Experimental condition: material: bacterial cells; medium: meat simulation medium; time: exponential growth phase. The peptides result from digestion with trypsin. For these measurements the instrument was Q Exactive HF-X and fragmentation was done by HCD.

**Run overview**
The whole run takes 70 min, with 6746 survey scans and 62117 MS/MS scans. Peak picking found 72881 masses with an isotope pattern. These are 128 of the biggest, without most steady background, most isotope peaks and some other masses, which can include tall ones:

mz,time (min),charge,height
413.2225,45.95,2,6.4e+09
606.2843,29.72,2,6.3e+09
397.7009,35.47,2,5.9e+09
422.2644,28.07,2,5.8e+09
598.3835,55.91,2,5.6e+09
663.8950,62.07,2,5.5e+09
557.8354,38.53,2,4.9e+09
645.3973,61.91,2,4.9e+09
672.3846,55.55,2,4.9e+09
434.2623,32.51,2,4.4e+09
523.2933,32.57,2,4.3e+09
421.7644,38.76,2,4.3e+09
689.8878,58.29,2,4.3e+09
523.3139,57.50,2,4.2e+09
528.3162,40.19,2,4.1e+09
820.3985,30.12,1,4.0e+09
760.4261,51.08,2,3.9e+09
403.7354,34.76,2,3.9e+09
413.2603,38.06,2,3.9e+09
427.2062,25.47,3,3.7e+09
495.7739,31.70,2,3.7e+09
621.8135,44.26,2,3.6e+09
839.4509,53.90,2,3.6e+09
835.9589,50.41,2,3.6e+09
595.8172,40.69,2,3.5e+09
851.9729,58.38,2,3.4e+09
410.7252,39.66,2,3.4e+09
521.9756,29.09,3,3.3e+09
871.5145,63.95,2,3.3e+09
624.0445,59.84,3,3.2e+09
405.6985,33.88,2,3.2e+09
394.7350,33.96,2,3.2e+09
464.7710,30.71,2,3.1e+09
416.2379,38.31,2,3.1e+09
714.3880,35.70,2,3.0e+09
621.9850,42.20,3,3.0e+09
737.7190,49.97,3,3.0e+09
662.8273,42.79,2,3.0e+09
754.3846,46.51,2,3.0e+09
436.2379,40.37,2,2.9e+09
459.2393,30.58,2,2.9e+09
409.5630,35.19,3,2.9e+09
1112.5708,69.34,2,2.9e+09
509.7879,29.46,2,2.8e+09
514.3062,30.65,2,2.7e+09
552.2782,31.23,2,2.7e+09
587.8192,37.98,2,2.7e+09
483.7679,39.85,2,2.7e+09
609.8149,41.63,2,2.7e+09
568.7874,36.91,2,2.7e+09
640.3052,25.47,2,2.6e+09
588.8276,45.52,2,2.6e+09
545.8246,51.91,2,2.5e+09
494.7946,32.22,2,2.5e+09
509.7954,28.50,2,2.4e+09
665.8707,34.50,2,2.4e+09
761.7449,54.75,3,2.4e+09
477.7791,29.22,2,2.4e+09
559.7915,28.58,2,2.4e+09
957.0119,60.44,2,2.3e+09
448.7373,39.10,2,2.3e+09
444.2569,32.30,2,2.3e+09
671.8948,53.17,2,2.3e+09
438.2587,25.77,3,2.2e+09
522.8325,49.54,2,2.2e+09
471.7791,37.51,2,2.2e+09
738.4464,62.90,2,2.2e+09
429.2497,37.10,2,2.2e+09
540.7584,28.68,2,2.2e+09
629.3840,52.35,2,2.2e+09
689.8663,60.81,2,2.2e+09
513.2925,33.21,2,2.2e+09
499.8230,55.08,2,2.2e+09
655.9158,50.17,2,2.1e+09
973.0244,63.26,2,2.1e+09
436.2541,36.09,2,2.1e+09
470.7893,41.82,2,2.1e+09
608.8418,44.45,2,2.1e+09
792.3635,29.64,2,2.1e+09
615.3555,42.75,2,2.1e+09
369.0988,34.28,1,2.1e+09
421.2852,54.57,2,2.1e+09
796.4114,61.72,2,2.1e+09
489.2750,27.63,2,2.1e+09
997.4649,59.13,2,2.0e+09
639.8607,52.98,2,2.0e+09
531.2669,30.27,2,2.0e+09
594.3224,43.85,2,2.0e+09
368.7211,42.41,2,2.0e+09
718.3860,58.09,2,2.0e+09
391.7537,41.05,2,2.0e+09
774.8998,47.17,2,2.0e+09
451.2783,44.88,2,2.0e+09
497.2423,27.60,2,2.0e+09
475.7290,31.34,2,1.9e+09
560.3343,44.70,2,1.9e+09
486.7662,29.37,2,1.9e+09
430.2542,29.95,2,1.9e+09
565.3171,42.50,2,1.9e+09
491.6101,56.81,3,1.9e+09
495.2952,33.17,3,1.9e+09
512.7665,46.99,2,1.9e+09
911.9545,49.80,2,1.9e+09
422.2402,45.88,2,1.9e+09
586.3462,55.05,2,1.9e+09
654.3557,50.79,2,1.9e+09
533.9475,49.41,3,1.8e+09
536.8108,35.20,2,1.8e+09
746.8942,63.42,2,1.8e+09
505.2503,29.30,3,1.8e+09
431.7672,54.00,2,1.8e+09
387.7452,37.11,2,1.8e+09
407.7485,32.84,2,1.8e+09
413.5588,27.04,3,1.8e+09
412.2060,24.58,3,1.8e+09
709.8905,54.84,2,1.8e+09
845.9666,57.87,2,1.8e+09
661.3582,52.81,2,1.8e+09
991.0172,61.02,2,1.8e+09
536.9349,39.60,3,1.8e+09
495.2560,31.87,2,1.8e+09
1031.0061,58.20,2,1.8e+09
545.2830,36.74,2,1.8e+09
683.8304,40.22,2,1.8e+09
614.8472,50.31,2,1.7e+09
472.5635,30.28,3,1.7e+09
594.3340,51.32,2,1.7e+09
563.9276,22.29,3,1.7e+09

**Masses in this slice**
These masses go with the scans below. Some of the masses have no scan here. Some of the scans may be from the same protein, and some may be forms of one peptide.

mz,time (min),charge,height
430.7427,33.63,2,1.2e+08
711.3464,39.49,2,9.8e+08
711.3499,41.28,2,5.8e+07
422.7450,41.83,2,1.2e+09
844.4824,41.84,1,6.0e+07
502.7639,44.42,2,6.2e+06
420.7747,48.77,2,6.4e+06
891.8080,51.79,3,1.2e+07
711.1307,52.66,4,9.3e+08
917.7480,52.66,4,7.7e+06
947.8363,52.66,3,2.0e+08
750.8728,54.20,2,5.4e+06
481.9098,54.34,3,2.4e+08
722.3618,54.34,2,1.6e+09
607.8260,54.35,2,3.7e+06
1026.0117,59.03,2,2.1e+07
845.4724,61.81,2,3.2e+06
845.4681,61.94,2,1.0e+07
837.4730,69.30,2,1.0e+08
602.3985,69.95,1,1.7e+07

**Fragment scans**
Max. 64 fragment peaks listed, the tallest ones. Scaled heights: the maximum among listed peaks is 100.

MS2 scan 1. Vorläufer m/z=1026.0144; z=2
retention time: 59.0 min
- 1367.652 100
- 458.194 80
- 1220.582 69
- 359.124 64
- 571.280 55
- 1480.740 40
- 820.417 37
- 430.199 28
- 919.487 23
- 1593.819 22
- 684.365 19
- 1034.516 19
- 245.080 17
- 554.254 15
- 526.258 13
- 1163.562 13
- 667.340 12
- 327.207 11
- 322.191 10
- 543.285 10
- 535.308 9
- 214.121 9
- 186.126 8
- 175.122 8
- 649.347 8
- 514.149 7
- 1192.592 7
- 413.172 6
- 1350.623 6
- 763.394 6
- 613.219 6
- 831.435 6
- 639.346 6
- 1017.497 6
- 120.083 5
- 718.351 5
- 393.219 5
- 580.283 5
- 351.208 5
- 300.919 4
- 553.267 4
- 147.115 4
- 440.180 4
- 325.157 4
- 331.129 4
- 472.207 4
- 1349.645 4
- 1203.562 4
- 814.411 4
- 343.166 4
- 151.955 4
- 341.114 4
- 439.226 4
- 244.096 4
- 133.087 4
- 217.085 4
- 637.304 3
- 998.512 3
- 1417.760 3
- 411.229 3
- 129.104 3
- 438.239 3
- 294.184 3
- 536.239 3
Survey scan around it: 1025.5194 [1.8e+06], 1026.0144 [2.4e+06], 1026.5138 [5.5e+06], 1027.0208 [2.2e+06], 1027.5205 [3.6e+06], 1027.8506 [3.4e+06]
Fragment ions: F immonium (120.083), y1 (175.122), int. NV-28 (186.126), int. NV (214.121), a2 (217.085), int. EN (244.096), b2 (245.080), y2 (322.191), int. ENV-18 (325.157), int. NVL (327.207), a3 (331.129), b3-18 (341.114), int. ENV (343.166), b3 (359.124), a4 (430.199), b4-18 (440.180), b4 (458.194), y5 (535.308), a5 (543.285), b5-18 (553.267), b5-17 (554.254), b5 (571.280), y6 (649.347), b6-17 (667.340), b6 (684.365), y7 (763.394), b7-17 (814.411), y8 (820.417), b7 (831.435), y9 (919.487), b9 (1017.497), y10 (1034.516), y11 (1163.562), y12-17 (1203.562), y12 (1220.582), y13-18 (1349.645), y13-17 (1350.623), y13 (1367.652), y14 (1480.740), y15 (1593.819)
Best candidate: DENVLIFGEDVGNNGGVFR - confident
Protein: Alpha-ketoacid dehydrogenase subunit beta (CKN69_11245, A0A2R8A1G3)

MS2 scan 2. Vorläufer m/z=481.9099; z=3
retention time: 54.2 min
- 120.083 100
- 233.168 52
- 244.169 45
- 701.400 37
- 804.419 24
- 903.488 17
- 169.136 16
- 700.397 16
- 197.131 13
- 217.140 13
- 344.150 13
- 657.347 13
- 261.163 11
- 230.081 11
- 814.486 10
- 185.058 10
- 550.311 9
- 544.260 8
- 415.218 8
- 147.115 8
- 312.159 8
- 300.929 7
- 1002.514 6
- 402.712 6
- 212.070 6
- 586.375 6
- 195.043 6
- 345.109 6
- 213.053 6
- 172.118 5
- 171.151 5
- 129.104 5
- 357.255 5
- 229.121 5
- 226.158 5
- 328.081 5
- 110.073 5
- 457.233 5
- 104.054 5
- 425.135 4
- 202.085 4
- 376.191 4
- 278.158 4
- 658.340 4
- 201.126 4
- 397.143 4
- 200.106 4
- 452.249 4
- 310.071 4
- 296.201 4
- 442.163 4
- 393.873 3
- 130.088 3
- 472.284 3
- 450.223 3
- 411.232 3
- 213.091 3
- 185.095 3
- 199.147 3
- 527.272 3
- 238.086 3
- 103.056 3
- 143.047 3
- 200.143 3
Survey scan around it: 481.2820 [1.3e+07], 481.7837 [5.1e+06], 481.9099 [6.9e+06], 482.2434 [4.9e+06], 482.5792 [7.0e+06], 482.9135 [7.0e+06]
Fragment ions: M immonium (104.054), H immonium (110.073), F immonium (120.083), y1-18 (129.104), y1-17 (130.088), y1 (147.115), int. PV-28 (169.136), int. VV-28 (171.151), int. DP-28 (185.095), int. PV (197.131), int. VV (199.147), a2 (202.085), b2-18 (212.070), b2-17 (213.053), int. DP (213.091), b2 (230.081), int. FL-28 (233.168), int. FL (261.163), y2 (278.158), int. PVV (296.201), int. DPV (312.159), b3-17 (328.081), b3 (345.109), y6^2+ (402.712), int. DPVV (411.232), y3 (415.218), b4-17 (425.135), b4 (442.163), y7^2+ (452.249), int. FLEH (527.272), y4 (544.260), y9^2+ (550.311), y5 (657.347), y6 (804.419), y7 (903.488)
Best candidate: DNDPVVFLEHMK - confident
Protein: Alpha-ketoacid dehydrogenase subunit beta (CKN69_11245, A0A2R8A1G3)

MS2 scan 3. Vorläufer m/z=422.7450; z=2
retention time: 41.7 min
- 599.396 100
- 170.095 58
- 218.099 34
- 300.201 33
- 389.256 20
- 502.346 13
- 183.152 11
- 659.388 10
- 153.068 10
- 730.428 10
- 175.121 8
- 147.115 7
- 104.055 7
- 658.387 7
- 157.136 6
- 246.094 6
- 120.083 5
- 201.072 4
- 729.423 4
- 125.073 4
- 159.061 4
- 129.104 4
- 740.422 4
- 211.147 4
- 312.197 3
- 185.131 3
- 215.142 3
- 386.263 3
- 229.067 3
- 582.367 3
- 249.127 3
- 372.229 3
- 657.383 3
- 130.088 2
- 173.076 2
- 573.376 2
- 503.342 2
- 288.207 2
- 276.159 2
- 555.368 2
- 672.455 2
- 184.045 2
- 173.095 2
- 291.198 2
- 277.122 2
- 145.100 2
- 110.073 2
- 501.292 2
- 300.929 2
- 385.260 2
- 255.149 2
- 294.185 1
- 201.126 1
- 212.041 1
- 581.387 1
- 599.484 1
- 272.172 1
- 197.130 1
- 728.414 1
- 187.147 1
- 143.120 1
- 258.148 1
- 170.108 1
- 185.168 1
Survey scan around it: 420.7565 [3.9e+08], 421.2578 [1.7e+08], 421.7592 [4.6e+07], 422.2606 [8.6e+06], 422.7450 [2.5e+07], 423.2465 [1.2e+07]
Fragment ions: M immonium (104.055), y1 (175.121), int. PI-28 (183.152), int. IT-28 (187.147), int. IT-18 (197.130), int. PI (211.147), int. IT (215.142), a2 (218.099), b2-17 (229.067), b2 (246.094), y2 (288.207), y5-18^2+ (291.198), int. PIT-18 (294.185), y5^2+ (300.201), int. PIT (312.197), y3-17 (372.229), y3 (389.256), y4 (502.346), y5-18 (581.387), y5-17 (582.367), y5 (599.396)
Best candidate: NMPITIR - confident
Protein: Alpha-ketoacid dehydrogenase subunit beta (CKN69_11245, A0A2R8A1G3)

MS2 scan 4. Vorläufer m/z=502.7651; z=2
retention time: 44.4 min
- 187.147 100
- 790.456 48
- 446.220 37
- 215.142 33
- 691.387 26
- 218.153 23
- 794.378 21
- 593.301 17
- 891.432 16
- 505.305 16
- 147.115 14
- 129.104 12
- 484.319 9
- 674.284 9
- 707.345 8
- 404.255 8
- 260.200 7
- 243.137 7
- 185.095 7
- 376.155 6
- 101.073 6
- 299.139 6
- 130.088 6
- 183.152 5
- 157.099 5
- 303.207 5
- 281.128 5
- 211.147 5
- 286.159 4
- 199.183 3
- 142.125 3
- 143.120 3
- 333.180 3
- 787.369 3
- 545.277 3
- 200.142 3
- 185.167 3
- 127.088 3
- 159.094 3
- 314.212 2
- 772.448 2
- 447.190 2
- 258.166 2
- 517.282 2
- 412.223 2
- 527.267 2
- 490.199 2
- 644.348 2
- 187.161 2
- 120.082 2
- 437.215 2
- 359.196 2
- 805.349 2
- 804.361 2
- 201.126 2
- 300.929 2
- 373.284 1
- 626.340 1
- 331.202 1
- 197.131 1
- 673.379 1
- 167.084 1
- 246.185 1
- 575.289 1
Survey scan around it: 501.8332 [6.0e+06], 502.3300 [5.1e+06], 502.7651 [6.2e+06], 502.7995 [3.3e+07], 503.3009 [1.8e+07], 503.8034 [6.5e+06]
Fragment ions: y1-18 (129.104), y1-17 (130.088), y1 (147.115), a2 (183.152), y2-18 (200.142), y2-17 (201.126), b2 (211.147), y2 (218.153), int. PSN-18 (281.128), int. PSN (299.139), y3 (333.180), int. PYD (376.155), b4 (412.223), y8-18^2+ (437.215), y8^2+ (446.220), int. PYDA (447.190), int. NPYD (490.199), y5-18 (575.289), y5 (593.301), int. PSNPYD (674.284), y6 (707.345), b7 (787.369), y7 (794.378), y8 (891.432)
Best candidate: IPSNPYDAK - confident
Protein: Alpha-ketoacid dehydrogenase subunit beta (CKN69_11245, A0A2R8A1G3)

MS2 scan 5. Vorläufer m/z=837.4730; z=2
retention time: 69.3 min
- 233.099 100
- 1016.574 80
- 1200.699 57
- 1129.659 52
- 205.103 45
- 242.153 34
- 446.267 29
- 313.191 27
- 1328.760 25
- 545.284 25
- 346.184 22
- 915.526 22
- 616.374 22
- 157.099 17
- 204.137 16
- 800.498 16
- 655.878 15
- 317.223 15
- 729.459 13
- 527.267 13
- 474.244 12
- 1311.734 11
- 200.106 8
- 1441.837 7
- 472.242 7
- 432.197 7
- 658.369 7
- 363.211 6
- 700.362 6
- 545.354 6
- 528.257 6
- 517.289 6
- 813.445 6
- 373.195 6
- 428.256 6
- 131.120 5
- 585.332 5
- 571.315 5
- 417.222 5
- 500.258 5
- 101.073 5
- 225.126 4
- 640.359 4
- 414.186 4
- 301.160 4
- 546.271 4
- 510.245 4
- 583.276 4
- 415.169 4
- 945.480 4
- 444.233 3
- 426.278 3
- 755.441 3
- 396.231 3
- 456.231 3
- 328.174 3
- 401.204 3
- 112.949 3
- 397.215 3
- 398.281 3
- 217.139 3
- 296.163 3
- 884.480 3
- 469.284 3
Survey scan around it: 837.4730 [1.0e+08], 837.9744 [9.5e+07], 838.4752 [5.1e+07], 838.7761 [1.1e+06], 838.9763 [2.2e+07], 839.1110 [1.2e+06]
Fragment ions: Q immonium (101.073), int. QA (200.106), y2 (204.137), a2 (205.103), b2 (233.099), int. IQ (242.153), int. IQA (313.191), y3 (317.223), b3-18 (328.174), b3 (346.184), int. MIQ (373.195), int. IQAI (426.278), y4-18 (428.256), int. MIQA (444.233), y4 (446.267), b4-18 (456.231), b4 (474.244), a5 (517.289), b5-18 (527.267), b5-17 (528.257), b5 (545.284), y6 (616.374), b6-18 (640.359), y13-18^2+ (655.878), b6 (658.369), y7 (729.459), y8 (800.498), y9 (915.526), b9 (945.480), y10 (1016.574), y11 (1129.659), y12 (1200.699), y13-17 (1311.734), y13 (1328.760), y14 (1441.837)
Best candidate: TMIQAITDALAVELGK - confident
Protein: Alpha-ketoacid dehydrogenase subunit beta (CKN69_11245, A0A2R8A1G3)

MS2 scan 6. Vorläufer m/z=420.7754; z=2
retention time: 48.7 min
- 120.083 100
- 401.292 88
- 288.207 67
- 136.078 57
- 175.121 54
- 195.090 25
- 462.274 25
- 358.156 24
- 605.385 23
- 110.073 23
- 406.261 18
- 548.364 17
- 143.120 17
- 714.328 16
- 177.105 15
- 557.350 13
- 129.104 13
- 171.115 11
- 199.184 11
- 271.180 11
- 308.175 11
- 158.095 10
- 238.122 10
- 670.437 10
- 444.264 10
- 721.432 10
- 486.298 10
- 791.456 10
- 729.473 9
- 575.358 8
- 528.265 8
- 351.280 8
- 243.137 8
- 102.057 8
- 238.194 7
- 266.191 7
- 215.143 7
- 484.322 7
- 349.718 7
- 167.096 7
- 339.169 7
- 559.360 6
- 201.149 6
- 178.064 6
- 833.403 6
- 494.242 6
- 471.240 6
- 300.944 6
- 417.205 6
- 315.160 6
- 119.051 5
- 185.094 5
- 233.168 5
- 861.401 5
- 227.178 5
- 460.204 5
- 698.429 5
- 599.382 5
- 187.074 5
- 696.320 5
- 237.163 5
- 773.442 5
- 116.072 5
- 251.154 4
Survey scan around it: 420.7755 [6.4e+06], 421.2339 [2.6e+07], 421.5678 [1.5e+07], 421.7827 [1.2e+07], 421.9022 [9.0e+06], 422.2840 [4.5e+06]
Fragment ions: none made
Best candidate: unassigned

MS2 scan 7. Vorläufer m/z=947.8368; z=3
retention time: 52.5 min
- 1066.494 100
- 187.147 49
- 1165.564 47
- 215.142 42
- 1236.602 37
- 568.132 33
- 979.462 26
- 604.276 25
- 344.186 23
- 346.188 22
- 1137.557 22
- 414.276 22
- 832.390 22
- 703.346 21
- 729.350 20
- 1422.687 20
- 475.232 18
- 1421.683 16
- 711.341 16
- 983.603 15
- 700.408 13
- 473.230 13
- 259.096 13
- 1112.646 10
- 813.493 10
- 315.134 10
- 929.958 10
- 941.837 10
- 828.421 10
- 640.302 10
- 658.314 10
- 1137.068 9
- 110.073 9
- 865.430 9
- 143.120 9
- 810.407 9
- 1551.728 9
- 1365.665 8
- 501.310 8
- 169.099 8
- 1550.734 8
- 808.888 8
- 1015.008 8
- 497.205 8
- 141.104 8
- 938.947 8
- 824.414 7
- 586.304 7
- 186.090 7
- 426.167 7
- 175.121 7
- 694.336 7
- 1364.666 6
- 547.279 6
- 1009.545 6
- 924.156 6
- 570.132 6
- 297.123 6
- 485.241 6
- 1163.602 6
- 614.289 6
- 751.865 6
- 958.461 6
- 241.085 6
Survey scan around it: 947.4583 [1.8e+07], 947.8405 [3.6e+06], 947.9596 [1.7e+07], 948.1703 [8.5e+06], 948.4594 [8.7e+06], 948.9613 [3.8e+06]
Fragment ions: H immonium (110.073), a2 (141.104), b2 (169.099), y4 (414.276), y5 (501.310), b7 (586.304), y7 (700.408), b15^2+ (751.865), b16^2+ (808.888), y8 (813.493), b9 (824.414), b17^2+ (865.430), y27^3+ (924.156), b18^2+ (929.958), parent-18^3+ (941.837), b19^2+ (958.461), y10 (983.603), y19^2+ (1009.545), b20^2+ (1015.008), y11 (1112.646), b12 (1163.602)
Best candidate: APFGGGVHTPELHSDNLEGLIAQSPGIK - confident
Protein: Alpha-ketoacid dehydrogenase subunit beta (CKN69_11245, A0A2R8A1G3)
Probably mixed in: TLEEGQAVSFEVEEGNR, 2+, precursor 947.46. Ions: y1 (175.121), b2 (215.142), b3 (344.186), y3 (346.188), b4 (473.230), y4 (475.232), y5 (604.276), b6 (658.314), y6 (703.346), b7 (729.350), b8 (828.421), y7 (832.390), y8 (979.462), y9 (1066.494), y10 (1165.564), y11 (1236.602), y12 (1364.666), y13 (1421.683), y14 (1550.734)

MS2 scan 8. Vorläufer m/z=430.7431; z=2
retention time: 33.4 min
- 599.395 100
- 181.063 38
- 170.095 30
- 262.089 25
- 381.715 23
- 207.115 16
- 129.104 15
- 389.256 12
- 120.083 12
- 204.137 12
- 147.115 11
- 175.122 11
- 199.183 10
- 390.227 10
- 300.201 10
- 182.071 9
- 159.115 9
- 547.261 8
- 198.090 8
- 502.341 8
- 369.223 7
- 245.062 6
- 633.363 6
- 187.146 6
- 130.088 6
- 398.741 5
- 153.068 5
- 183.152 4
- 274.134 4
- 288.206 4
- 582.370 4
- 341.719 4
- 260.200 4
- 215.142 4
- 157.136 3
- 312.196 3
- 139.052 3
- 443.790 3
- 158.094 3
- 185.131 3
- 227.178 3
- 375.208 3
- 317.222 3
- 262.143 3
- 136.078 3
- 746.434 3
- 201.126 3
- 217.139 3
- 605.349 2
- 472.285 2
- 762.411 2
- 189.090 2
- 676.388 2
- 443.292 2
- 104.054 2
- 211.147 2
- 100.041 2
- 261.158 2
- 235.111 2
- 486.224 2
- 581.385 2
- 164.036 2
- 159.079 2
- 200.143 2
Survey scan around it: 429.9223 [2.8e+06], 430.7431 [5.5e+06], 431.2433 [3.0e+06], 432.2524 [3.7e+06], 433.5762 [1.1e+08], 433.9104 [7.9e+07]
Against scan 3, the neutral mass is about 16.00 Da heavier. Recurring here: that scan's y1, y2, y3, y4, y5 and y5^2+. Shifted by that mass: that scan's b2 to 262.089.
Fragment ions: M immonium (104.054), y1-17 (158.094), y1 (175.122), b2-64 (198.090), b2-17 (245.062), b2 (262.089), y2 (288.206), y5^2+ (300.201), int. PIT (312.196), y3 (389.256), parent-64^2+ (398.741), y4 (502.341), y5-18 (581.385), y5-17 (582.370), y5 (599.395), y6 (746.434)
Best candidate: NM[+15.9949]PITIR - confident
Protein: Alpha-ketoacid dehydrogenase subunit beta (CKN69_11245, A0A2R8A1G3)

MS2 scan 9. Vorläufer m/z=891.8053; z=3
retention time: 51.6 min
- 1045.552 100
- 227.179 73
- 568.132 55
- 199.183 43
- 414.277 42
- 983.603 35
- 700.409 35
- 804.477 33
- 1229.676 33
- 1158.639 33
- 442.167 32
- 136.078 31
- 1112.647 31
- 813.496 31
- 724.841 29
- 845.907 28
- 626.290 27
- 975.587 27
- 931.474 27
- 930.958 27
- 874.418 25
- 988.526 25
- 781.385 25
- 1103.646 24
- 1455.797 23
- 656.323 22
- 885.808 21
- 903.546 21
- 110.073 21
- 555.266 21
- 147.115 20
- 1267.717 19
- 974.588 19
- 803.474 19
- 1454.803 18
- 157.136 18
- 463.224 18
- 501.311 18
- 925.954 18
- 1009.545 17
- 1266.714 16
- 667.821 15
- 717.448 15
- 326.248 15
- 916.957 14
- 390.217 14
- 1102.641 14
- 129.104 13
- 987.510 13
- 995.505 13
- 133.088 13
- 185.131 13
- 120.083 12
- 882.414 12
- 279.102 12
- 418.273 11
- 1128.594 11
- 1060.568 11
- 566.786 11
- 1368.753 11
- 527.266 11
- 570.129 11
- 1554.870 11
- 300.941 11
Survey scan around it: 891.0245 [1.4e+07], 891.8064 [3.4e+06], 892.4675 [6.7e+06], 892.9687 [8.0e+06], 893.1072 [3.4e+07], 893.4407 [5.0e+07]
Against scan 7, this peptide measures about 168.09 Da lighter. Shared peaks include that scan's y4, y5, y7, y8, y10, y11 and y19^2+. Moved by the same mass, divided by the ion's charge: that scan's b9 to 656.323 (b7 here), b12 to 995.505 (b10 here), b15^2+ to 667.821 (b13^2+ here), b16^2+ to 724.841 (b14^2+ here), b17^2+ to 781.385 (b15^2+ here).
Fragment ions: H immonium (110.073), F immonium (120.083), y1-18 (129.104), y1 (147.115), y4 (414.277), y5 (501.311), b11^2+ (566.786), b7 (656.323), b13^2+ (667.821), y7 (700.409), b14^2+ (724.841), b15^2+ (781.385), y8 (813.496), b16^2+ (845.907), b17^2+ (874.418), parent-18^3+ (885.808), b18^2+ (930.958), y10 (983.603), b19^2+ (987.510), b10 (995.505), y19^2+ (1009.545), y11 (1112.647), y21^2+ (1128.594), y14 (1454.803), y14 iso1 (1455.797)
Best candidate: FGGGVHTPELHSDNLEGLIAQSPGIK - confident
Protein: Alpha-ketoacid dehydrogenase subunit beta (CKN69_11245, A0A2R8A1G3)

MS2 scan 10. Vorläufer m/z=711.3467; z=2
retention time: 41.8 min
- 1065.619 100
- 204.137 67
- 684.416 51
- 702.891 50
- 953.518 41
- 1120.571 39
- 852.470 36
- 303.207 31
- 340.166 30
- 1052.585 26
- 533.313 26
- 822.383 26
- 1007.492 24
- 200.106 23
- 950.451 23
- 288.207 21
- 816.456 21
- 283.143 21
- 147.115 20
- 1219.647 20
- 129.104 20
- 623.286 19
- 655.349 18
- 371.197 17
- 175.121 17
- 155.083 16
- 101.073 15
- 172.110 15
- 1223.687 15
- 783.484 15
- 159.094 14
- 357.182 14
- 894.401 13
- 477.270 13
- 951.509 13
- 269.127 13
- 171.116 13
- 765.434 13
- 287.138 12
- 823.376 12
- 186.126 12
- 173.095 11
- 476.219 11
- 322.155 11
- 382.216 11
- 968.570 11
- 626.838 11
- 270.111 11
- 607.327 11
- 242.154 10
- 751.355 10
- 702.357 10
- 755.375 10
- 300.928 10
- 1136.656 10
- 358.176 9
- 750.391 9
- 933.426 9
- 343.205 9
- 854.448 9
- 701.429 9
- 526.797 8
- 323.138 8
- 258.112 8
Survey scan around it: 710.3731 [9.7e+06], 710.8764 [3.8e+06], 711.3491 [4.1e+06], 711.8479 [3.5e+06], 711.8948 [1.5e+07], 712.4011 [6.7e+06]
Fragment ions: Q immonium (101.073), b2-18 (155.083), b2 (173.095), y1 (175.121), y4 (476.219), y5 (623.286), y6 (751.355), y7 (822.383), y8-17 (933.426), y8 (950.451), y10 (1120.571)
Best candidate: ATEGLQAQFGEDR - fairly confident
Protein: Alpha-ketoacid dehydrogenase subunit beta (CKN69_11245, A0A2R8A1G3)
Probably mixed in: IGAEVHDGDLLVGK, 2+, precursor 711.89. Ions: y1 (147.115), b2 (171.116), y2 (204.137), b3 (242.154), y3 (303.207), b4 (371.197), b6 (607.327), y7 (701.429), y8 (816.456), y9 (953.518), b10 (1007.492), y10 (1052.585), b12 (1219.647)

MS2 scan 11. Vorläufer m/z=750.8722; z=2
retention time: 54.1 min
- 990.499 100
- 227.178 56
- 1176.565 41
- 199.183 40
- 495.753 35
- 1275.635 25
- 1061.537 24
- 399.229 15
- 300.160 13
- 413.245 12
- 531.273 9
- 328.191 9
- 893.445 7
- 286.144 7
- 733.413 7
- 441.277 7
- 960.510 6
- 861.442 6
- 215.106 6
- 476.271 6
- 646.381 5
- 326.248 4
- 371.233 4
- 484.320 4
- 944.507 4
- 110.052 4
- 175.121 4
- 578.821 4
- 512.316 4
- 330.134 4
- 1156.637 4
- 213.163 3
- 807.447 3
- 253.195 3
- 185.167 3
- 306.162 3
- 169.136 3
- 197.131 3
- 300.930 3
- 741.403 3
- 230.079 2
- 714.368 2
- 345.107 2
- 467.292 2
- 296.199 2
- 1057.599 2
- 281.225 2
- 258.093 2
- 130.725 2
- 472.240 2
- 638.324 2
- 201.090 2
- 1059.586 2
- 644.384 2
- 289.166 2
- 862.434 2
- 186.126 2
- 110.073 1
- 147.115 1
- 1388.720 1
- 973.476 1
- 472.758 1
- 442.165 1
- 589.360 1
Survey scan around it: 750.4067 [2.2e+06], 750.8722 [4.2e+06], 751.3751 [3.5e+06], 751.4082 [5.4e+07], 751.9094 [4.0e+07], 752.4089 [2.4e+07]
Fragment ions: H immonium (110.073), y1 (147.115), b2 (230.079), b3 (345.107), b4 (442.165), y3 (472.240), y9^2+ (578.821), y5 (714.368), y6 (861.442), y7 (960.510), y8 (1059.586), y9 (1156.637)
Best candidate: DNDPVVFLEH[+57.0215]MK - doubtful; else DNDPVVFLEHM[+57.0215]K - doubtful
The peaks do not settle the modification site.
Protein: Alpha-ketoacid dehydrogenase subunit beta (CKN69_11245, A0A2R8A1G3), if the peptide is right

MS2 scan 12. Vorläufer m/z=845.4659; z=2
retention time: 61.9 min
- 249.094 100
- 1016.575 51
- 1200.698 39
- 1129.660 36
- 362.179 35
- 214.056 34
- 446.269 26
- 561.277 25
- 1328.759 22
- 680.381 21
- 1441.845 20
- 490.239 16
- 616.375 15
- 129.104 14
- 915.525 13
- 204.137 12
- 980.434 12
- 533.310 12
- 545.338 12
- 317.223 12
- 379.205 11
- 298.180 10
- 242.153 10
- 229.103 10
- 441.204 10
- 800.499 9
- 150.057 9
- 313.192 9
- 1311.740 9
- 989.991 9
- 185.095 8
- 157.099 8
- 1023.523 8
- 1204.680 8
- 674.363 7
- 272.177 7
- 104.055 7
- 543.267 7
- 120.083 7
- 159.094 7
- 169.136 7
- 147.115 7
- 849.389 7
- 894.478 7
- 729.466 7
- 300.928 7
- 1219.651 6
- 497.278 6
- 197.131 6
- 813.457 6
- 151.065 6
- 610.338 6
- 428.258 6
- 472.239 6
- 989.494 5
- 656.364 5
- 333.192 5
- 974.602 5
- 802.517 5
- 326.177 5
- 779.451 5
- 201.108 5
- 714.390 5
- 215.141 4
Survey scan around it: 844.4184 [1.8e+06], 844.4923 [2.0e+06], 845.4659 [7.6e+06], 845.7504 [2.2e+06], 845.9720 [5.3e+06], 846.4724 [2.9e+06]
Compared with scan 5, the neutral mass is about 15.99 Da heavier. Recurring here: that scan's y7, y8, y9, y10, y11, y12, y13 and y14. Moved by the same mass: that scan's b3 to 362.179, b4 to 490.239, b5 to 561.277, b6 to 674.363.
Fragment ions: M immonium (104.055), y1-18 (129.104), y1 (147.115), b2-64 (185.095), int. IT-18 (197.131), y2 (204.137), int. IT (215.141), int. IQ (242.153), b2 (249.094), b3-64 (298.180), int. IQA (313.192), y3 (317.223), b3 (362.179), y4-18 (428.258), y4 (446.269), b4 (490.239), b5-64 (497.278), b5-18 (543.267), y5 (545.338), b5 (561.277), y6 (616.375), y13-17^2+ (656.364), b6 (674.363), y7 (729.466), y8 (800.499), y9 (915.525), y10 (1016.575), y11 (1129.660), y12 (1200.698), y13-17 (1311.740), y13 (1328.759), y14 (1441.845)
Best candidate: TM[+15.9949]IQAITDALAVELGK - fairly confident
Protein: Alpha-ketoacid dehydrogenase subunit beta (CKN69_11245, A0A2R8A1G3)

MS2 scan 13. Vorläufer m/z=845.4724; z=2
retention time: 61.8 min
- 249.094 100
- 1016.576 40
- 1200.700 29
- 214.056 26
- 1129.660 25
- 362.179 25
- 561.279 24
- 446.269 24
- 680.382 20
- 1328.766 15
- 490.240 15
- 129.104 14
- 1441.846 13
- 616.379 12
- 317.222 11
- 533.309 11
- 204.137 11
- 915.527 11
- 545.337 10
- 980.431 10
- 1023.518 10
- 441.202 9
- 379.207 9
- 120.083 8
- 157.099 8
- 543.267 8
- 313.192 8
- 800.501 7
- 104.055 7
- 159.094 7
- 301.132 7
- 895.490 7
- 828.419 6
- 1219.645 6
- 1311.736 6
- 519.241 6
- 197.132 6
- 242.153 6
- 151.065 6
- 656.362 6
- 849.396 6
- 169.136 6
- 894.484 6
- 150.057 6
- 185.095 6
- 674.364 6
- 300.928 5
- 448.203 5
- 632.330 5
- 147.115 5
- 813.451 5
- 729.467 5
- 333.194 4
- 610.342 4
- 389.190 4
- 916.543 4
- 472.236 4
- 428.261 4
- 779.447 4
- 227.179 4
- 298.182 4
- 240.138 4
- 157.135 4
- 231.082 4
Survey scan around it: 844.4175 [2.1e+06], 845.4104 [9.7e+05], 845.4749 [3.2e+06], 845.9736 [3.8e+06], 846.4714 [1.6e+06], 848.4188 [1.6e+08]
The same precursor as scan 12 and at about the same time. Shared peaks include scan 12's y7, y8, y9, y10, y11, y12, y13 and y14.
Fragment ions: M immonium (104.055), y1-18 (129.104), y1 (147.115), b2-64 (185.095), y2 (204.137), b2-18 (231.082), int. IQ (242.153), b2 (249.094), b3-64 (298.182), int. IQA (313.192), y3 (317.222), b3 (362.179), int. M[+15.9949]IQ (389.190), y4-18 (428.261), y4 (446.269), b4 (490.240), b5-18 (543.267), y5 (545.337), b5 (561.279), y6 (616.379), b6 (674.364), y7 (729.467), y8 (800.501), y9 (915.527), y10 (1016.576), y11 (1129.660), y12 (1200.700), y13-17 (1311.736), y13 (1328.766), y14 (1441.846)
Best candidate: TM[+15.9949]IQAITDALAVELGK - confident
Protein: Alpha-ketoacid dehydrogenase subunit beta (CKN69_11245, A0A2R8A1G3)

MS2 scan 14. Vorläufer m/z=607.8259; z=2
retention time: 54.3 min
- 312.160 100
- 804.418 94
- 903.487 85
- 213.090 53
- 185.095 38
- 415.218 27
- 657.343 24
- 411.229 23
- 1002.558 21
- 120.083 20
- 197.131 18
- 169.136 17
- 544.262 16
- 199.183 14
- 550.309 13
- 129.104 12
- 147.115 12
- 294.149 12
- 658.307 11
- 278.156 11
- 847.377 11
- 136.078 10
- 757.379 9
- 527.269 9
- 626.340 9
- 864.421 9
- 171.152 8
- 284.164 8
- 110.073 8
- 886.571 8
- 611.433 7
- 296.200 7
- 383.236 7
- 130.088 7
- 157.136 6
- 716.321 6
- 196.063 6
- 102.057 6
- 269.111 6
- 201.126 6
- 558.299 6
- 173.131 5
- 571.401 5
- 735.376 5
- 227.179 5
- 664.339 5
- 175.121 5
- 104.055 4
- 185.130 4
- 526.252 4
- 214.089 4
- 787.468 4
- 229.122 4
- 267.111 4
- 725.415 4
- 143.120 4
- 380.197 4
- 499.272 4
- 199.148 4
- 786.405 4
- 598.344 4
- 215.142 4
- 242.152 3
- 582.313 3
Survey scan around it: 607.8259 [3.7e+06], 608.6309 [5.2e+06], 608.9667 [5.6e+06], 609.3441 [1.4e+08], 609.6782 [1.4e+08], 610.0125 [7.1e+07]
Compared with scan 2, the neutral mass is about 229.07 Da lighter. The two peak together, so the shorter may have broken off the longer in the ion source. The peaks in common include scan 2's y1, y2, y3, y4, y5, y6, y7 and y9^2+. Shifted by that mass: scan 2's b4 to 213.090 (b2 here).
Fragment ions: E immonium (102.057), M immonium (104.055), H immonium (110.073), F immonium (120.083), y1-18 (129.104), y1-17 (130.088), y1 (147.115), int. PV-28 (169.136), int. VV-28 (171.152), a2 (185.095), int. PV (197.131), int. VV (199.148), b2 (213.090), int. EH (267.111), int. HM (269.111), y2 (278.156), a3 (284.164), b3-18 (294.149), int. PVV (296.200), b3 (312.160), int. LEH (380.197), a4 (383.236), b4 (411.229), y3 (415.218), y4-18 (526.252), int. FLEH (527.269), y4 (544.262), y9^2+ (550.309), b5 (558.299), y5 (657.343), y6-18 (786.405), y6 (804.418), y7 (903.487), y8 (1002.558)
Best candidate: DPVVFLEHMK - confident
Protein: Alpha-ketoacid dehydrogenase subunit beta (CKN69_11245, A0A2R8A1G3)

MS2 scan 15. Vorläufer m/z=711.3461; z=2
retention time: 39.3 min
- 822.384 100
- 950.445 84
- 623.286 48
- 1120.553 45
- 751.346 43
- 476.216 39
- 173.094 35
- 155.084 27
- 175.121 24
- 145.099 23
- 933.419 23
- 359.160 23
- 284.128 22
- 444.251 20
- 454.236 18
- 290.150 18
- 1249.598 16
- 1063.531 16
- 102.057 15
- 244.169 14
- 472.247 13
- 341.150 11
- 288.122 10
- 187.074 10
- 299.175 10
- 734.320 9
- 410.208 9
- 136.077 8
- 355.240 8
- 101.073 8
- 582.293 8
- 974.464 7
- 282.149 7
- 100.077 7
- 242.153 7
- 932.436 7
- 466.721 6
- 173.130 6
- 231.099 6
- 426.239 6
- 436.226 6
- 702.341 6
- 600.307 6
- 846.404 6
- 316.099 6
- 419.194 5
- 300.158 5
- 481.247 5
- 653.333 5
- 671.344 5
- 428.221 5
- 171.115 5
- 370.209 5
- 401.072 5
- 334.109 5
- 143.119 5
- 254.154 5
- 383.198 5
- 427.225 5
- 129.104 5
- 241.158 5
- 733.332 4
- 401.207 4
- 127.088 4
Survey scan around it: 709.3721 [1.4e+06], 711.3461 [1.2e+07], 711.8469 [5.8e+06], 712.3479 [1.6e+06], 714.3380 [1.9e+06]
Same precursor as scan 10, but 2 min earlier. Recurring here: scan 10's b2, y1, y4, y5, y6, y7, y8 and y10.
Fragment ions: Q immonium (101.073), E immonium (102.057), int. GL-28 (143.119), a2 (145.099), b2-18 (155.084), int. GL (171.115), b2 (173.094), y1 (175.121), int. EG (187.074), int. TE (231.099), int. LQ (242.153), int. EGL-18 (282.149), b3-18 (284.128), int. TEG (288.122), y2 (290.150), int. GLQ (299.175), int. EGL (300.158), b4-18 (341.150), b4 (359.160), int. TEGL (401.207), y3 (419.194), int. EGLQ (428.221), a5 (444.251), b5-18 (454.236), y8-18^2+ (466.721), b5 (472.247), y4 (476.216), b6-18 (582.293), b6 (600.307), y5 (623.286), b7-18 (653.333), b7 (671.344), parent-18^2+ (702.341), y6-18 (733.332), y6-17 (734.320), y6 (751.346), y7 (822.384), y8-18 (932.436), y8-17 (933.419), y8 (950.445), y9 (1063.531), y10 (1120.553), y11 (1249.598)
Best candidate: ATEGLQAQFGEDR - confident
Protein: Alpha-ketoacid dehydrogenase subunit beta (CKN69_11245, A0A2R8A1G3)

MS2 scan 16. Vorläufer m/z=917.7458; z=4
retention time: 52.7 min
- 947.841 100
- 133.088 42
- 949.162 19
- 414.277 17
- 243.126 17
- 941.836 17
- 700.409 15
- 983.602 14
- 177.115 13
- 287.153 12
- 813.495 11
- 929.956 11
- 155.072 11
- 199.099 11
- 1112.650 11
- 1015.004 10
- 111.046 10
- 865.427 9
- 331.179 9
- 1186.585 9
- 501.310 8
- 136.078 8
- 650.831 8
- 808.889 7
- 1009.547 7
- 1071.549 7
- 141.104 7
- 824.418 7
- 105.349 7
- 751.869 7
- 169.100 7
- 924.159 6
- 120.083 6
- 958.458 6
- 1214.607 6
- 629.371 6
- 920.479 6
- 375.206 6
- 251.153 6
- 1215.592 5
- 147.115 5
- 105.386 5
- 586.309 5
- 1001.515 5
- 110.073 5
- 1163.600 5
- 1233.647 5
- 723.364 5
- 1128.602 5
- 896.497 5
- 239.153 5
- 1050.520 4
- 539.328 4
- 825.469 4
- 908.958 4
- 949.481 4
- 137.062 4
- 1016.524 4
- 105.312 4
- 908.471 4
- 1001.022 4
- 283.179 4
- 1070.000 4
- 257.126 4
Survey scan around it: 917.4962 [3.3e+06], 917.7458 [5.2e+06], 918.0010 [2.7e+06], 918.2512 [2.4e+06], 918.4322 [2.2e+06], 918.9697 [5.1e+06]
Fragment ions: H immonium (110.073), F immonium (120.083), y1 (147.115), y4 (414.277), y5 (501.310), y6 (629.371), y7 (700.409), y8 (813.495), y17^2+ (896.497), y27^3+ (924.159), y28^3+ (947.841), y10 (983.602), y19^2+ (1009.547), y11 (1112.650), y21^2+ (1128.602)
Best candidate: NMPITIRAPFGGGVHTPELHSDNLEGLIAQSPGIK selected as M+1 - fairly confident
Protein: Alpha-ketoacid dehydrogenase subunit beta (CKN69_11245, A0A2R8A1G3)

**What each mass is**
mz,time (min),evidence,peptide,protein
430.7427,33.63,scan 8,NM[+15.9949]PITIR,Alpha-ketoacid dehydrogenase subunit beta (A0A2R8A1G3)
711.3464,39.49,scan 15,ATEGLQAQFGEDR,Alpha-ketoacid dehydrogenase subunit beta (A0A2R8A1G3)
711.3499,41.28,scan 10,ATEGLQAQFGEDR,Alpha-ketoacid dehydrogenase subunit beta (A0A2R8A1G3)
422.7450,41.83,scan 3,NMPITIR,Alpha-ketoacid dehydrogenase subunit beta (A0A2R8A1G3)
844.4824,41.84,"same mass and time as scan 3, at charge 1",NMPITIR,Alpha-ketoacid dehydrogenase subunit beta (A0A2R8A1G3)
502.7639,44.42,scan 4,IPSNPYDAK,Alpha-ketoacid dehydrogenase subunit beta (A0A2R8A1G3)
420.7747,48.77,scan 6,not assigned,-
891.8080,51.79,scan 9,FGGGVHTPELHSDNLEGLIAQSPGIK,Alpha-ketoacid dehydrogenase subunit beta (A0A2R8A1G3)
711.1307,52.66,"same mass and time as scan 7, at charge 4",APFGGGVHTPELHSDNLEGLIAQSPGIK,Alpha-ketoacid dehydrogenase subunit beta (A0A2R8A1G3)
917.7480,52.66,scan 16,NMPITIRAPFGGGVHTPELHSDNLEGLIAQSPGIK selected as M+1,Alpha-ketoacid dehydrogenase subunit beta (A0A2R8A1G3)
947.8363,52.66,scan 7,APFGGGVHTPELHSDNLEGLIAQSPGIK,Alpha-ketoacid dehydrogenase subunit beta (A0A2R8A1G3)
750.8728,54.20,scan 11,DNDPVVFLEH[+57.0215]MK (only a guess),"Alpha-ketoacid dehydrogenase subunit beta (A0A2R8A1G3), if the peptide is right"
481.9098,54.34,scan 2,DNDPVVFLEHMK,Alpha-ketoacid dehydrogenase subunit beta (A0A2R8A1G3)
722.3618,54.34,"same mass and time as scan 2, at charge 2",DNDPVVFLEHMK,Alpha-ketoacid dehydrogenase subunit beta (A0A2R8A1G3)
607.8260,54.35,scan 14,DPVVFLEHMK,Alpha-ketoacid dehydrogenase subunit beta (A0A2R8A1G3)
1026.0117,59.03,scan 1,DENVLIFGEDVGNNGGVFR,Alpha-ketoacid dehydrogenase subunit beta (A0A2R8A1G3)
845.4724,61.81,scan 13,TM[+15.9949]IQAITDALAVELGK,Alpha-ketoacid dehydrogenase subunit beta (A0A2R8A1G3)
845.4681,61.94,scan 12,TM[+15.9949]IQAITDALAVELGK,Alpha-ketoacid dehydrogenase subunit beta (A0A2R8A1G3)
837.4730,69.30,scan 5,TMIQAITDALAVELGK,Alpha-ketoacid dehydrogenase subunit beta (A0A2R8A1G3)
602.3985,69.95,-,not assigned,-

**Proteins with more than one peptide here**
- Scans 1, 2, 3, 4, 5, 7, 8, 9, 10, 12, 13, 14, 15 and 16: 10 peptides of Alpha-ketoacid dehydrogenase subunit beta (CKN69_11245, A0A2R8A1G3). These scans cover residues 5-52, 110-144, 147-155 and 164-175 of its 325 residues. Scan 11 may belong here too.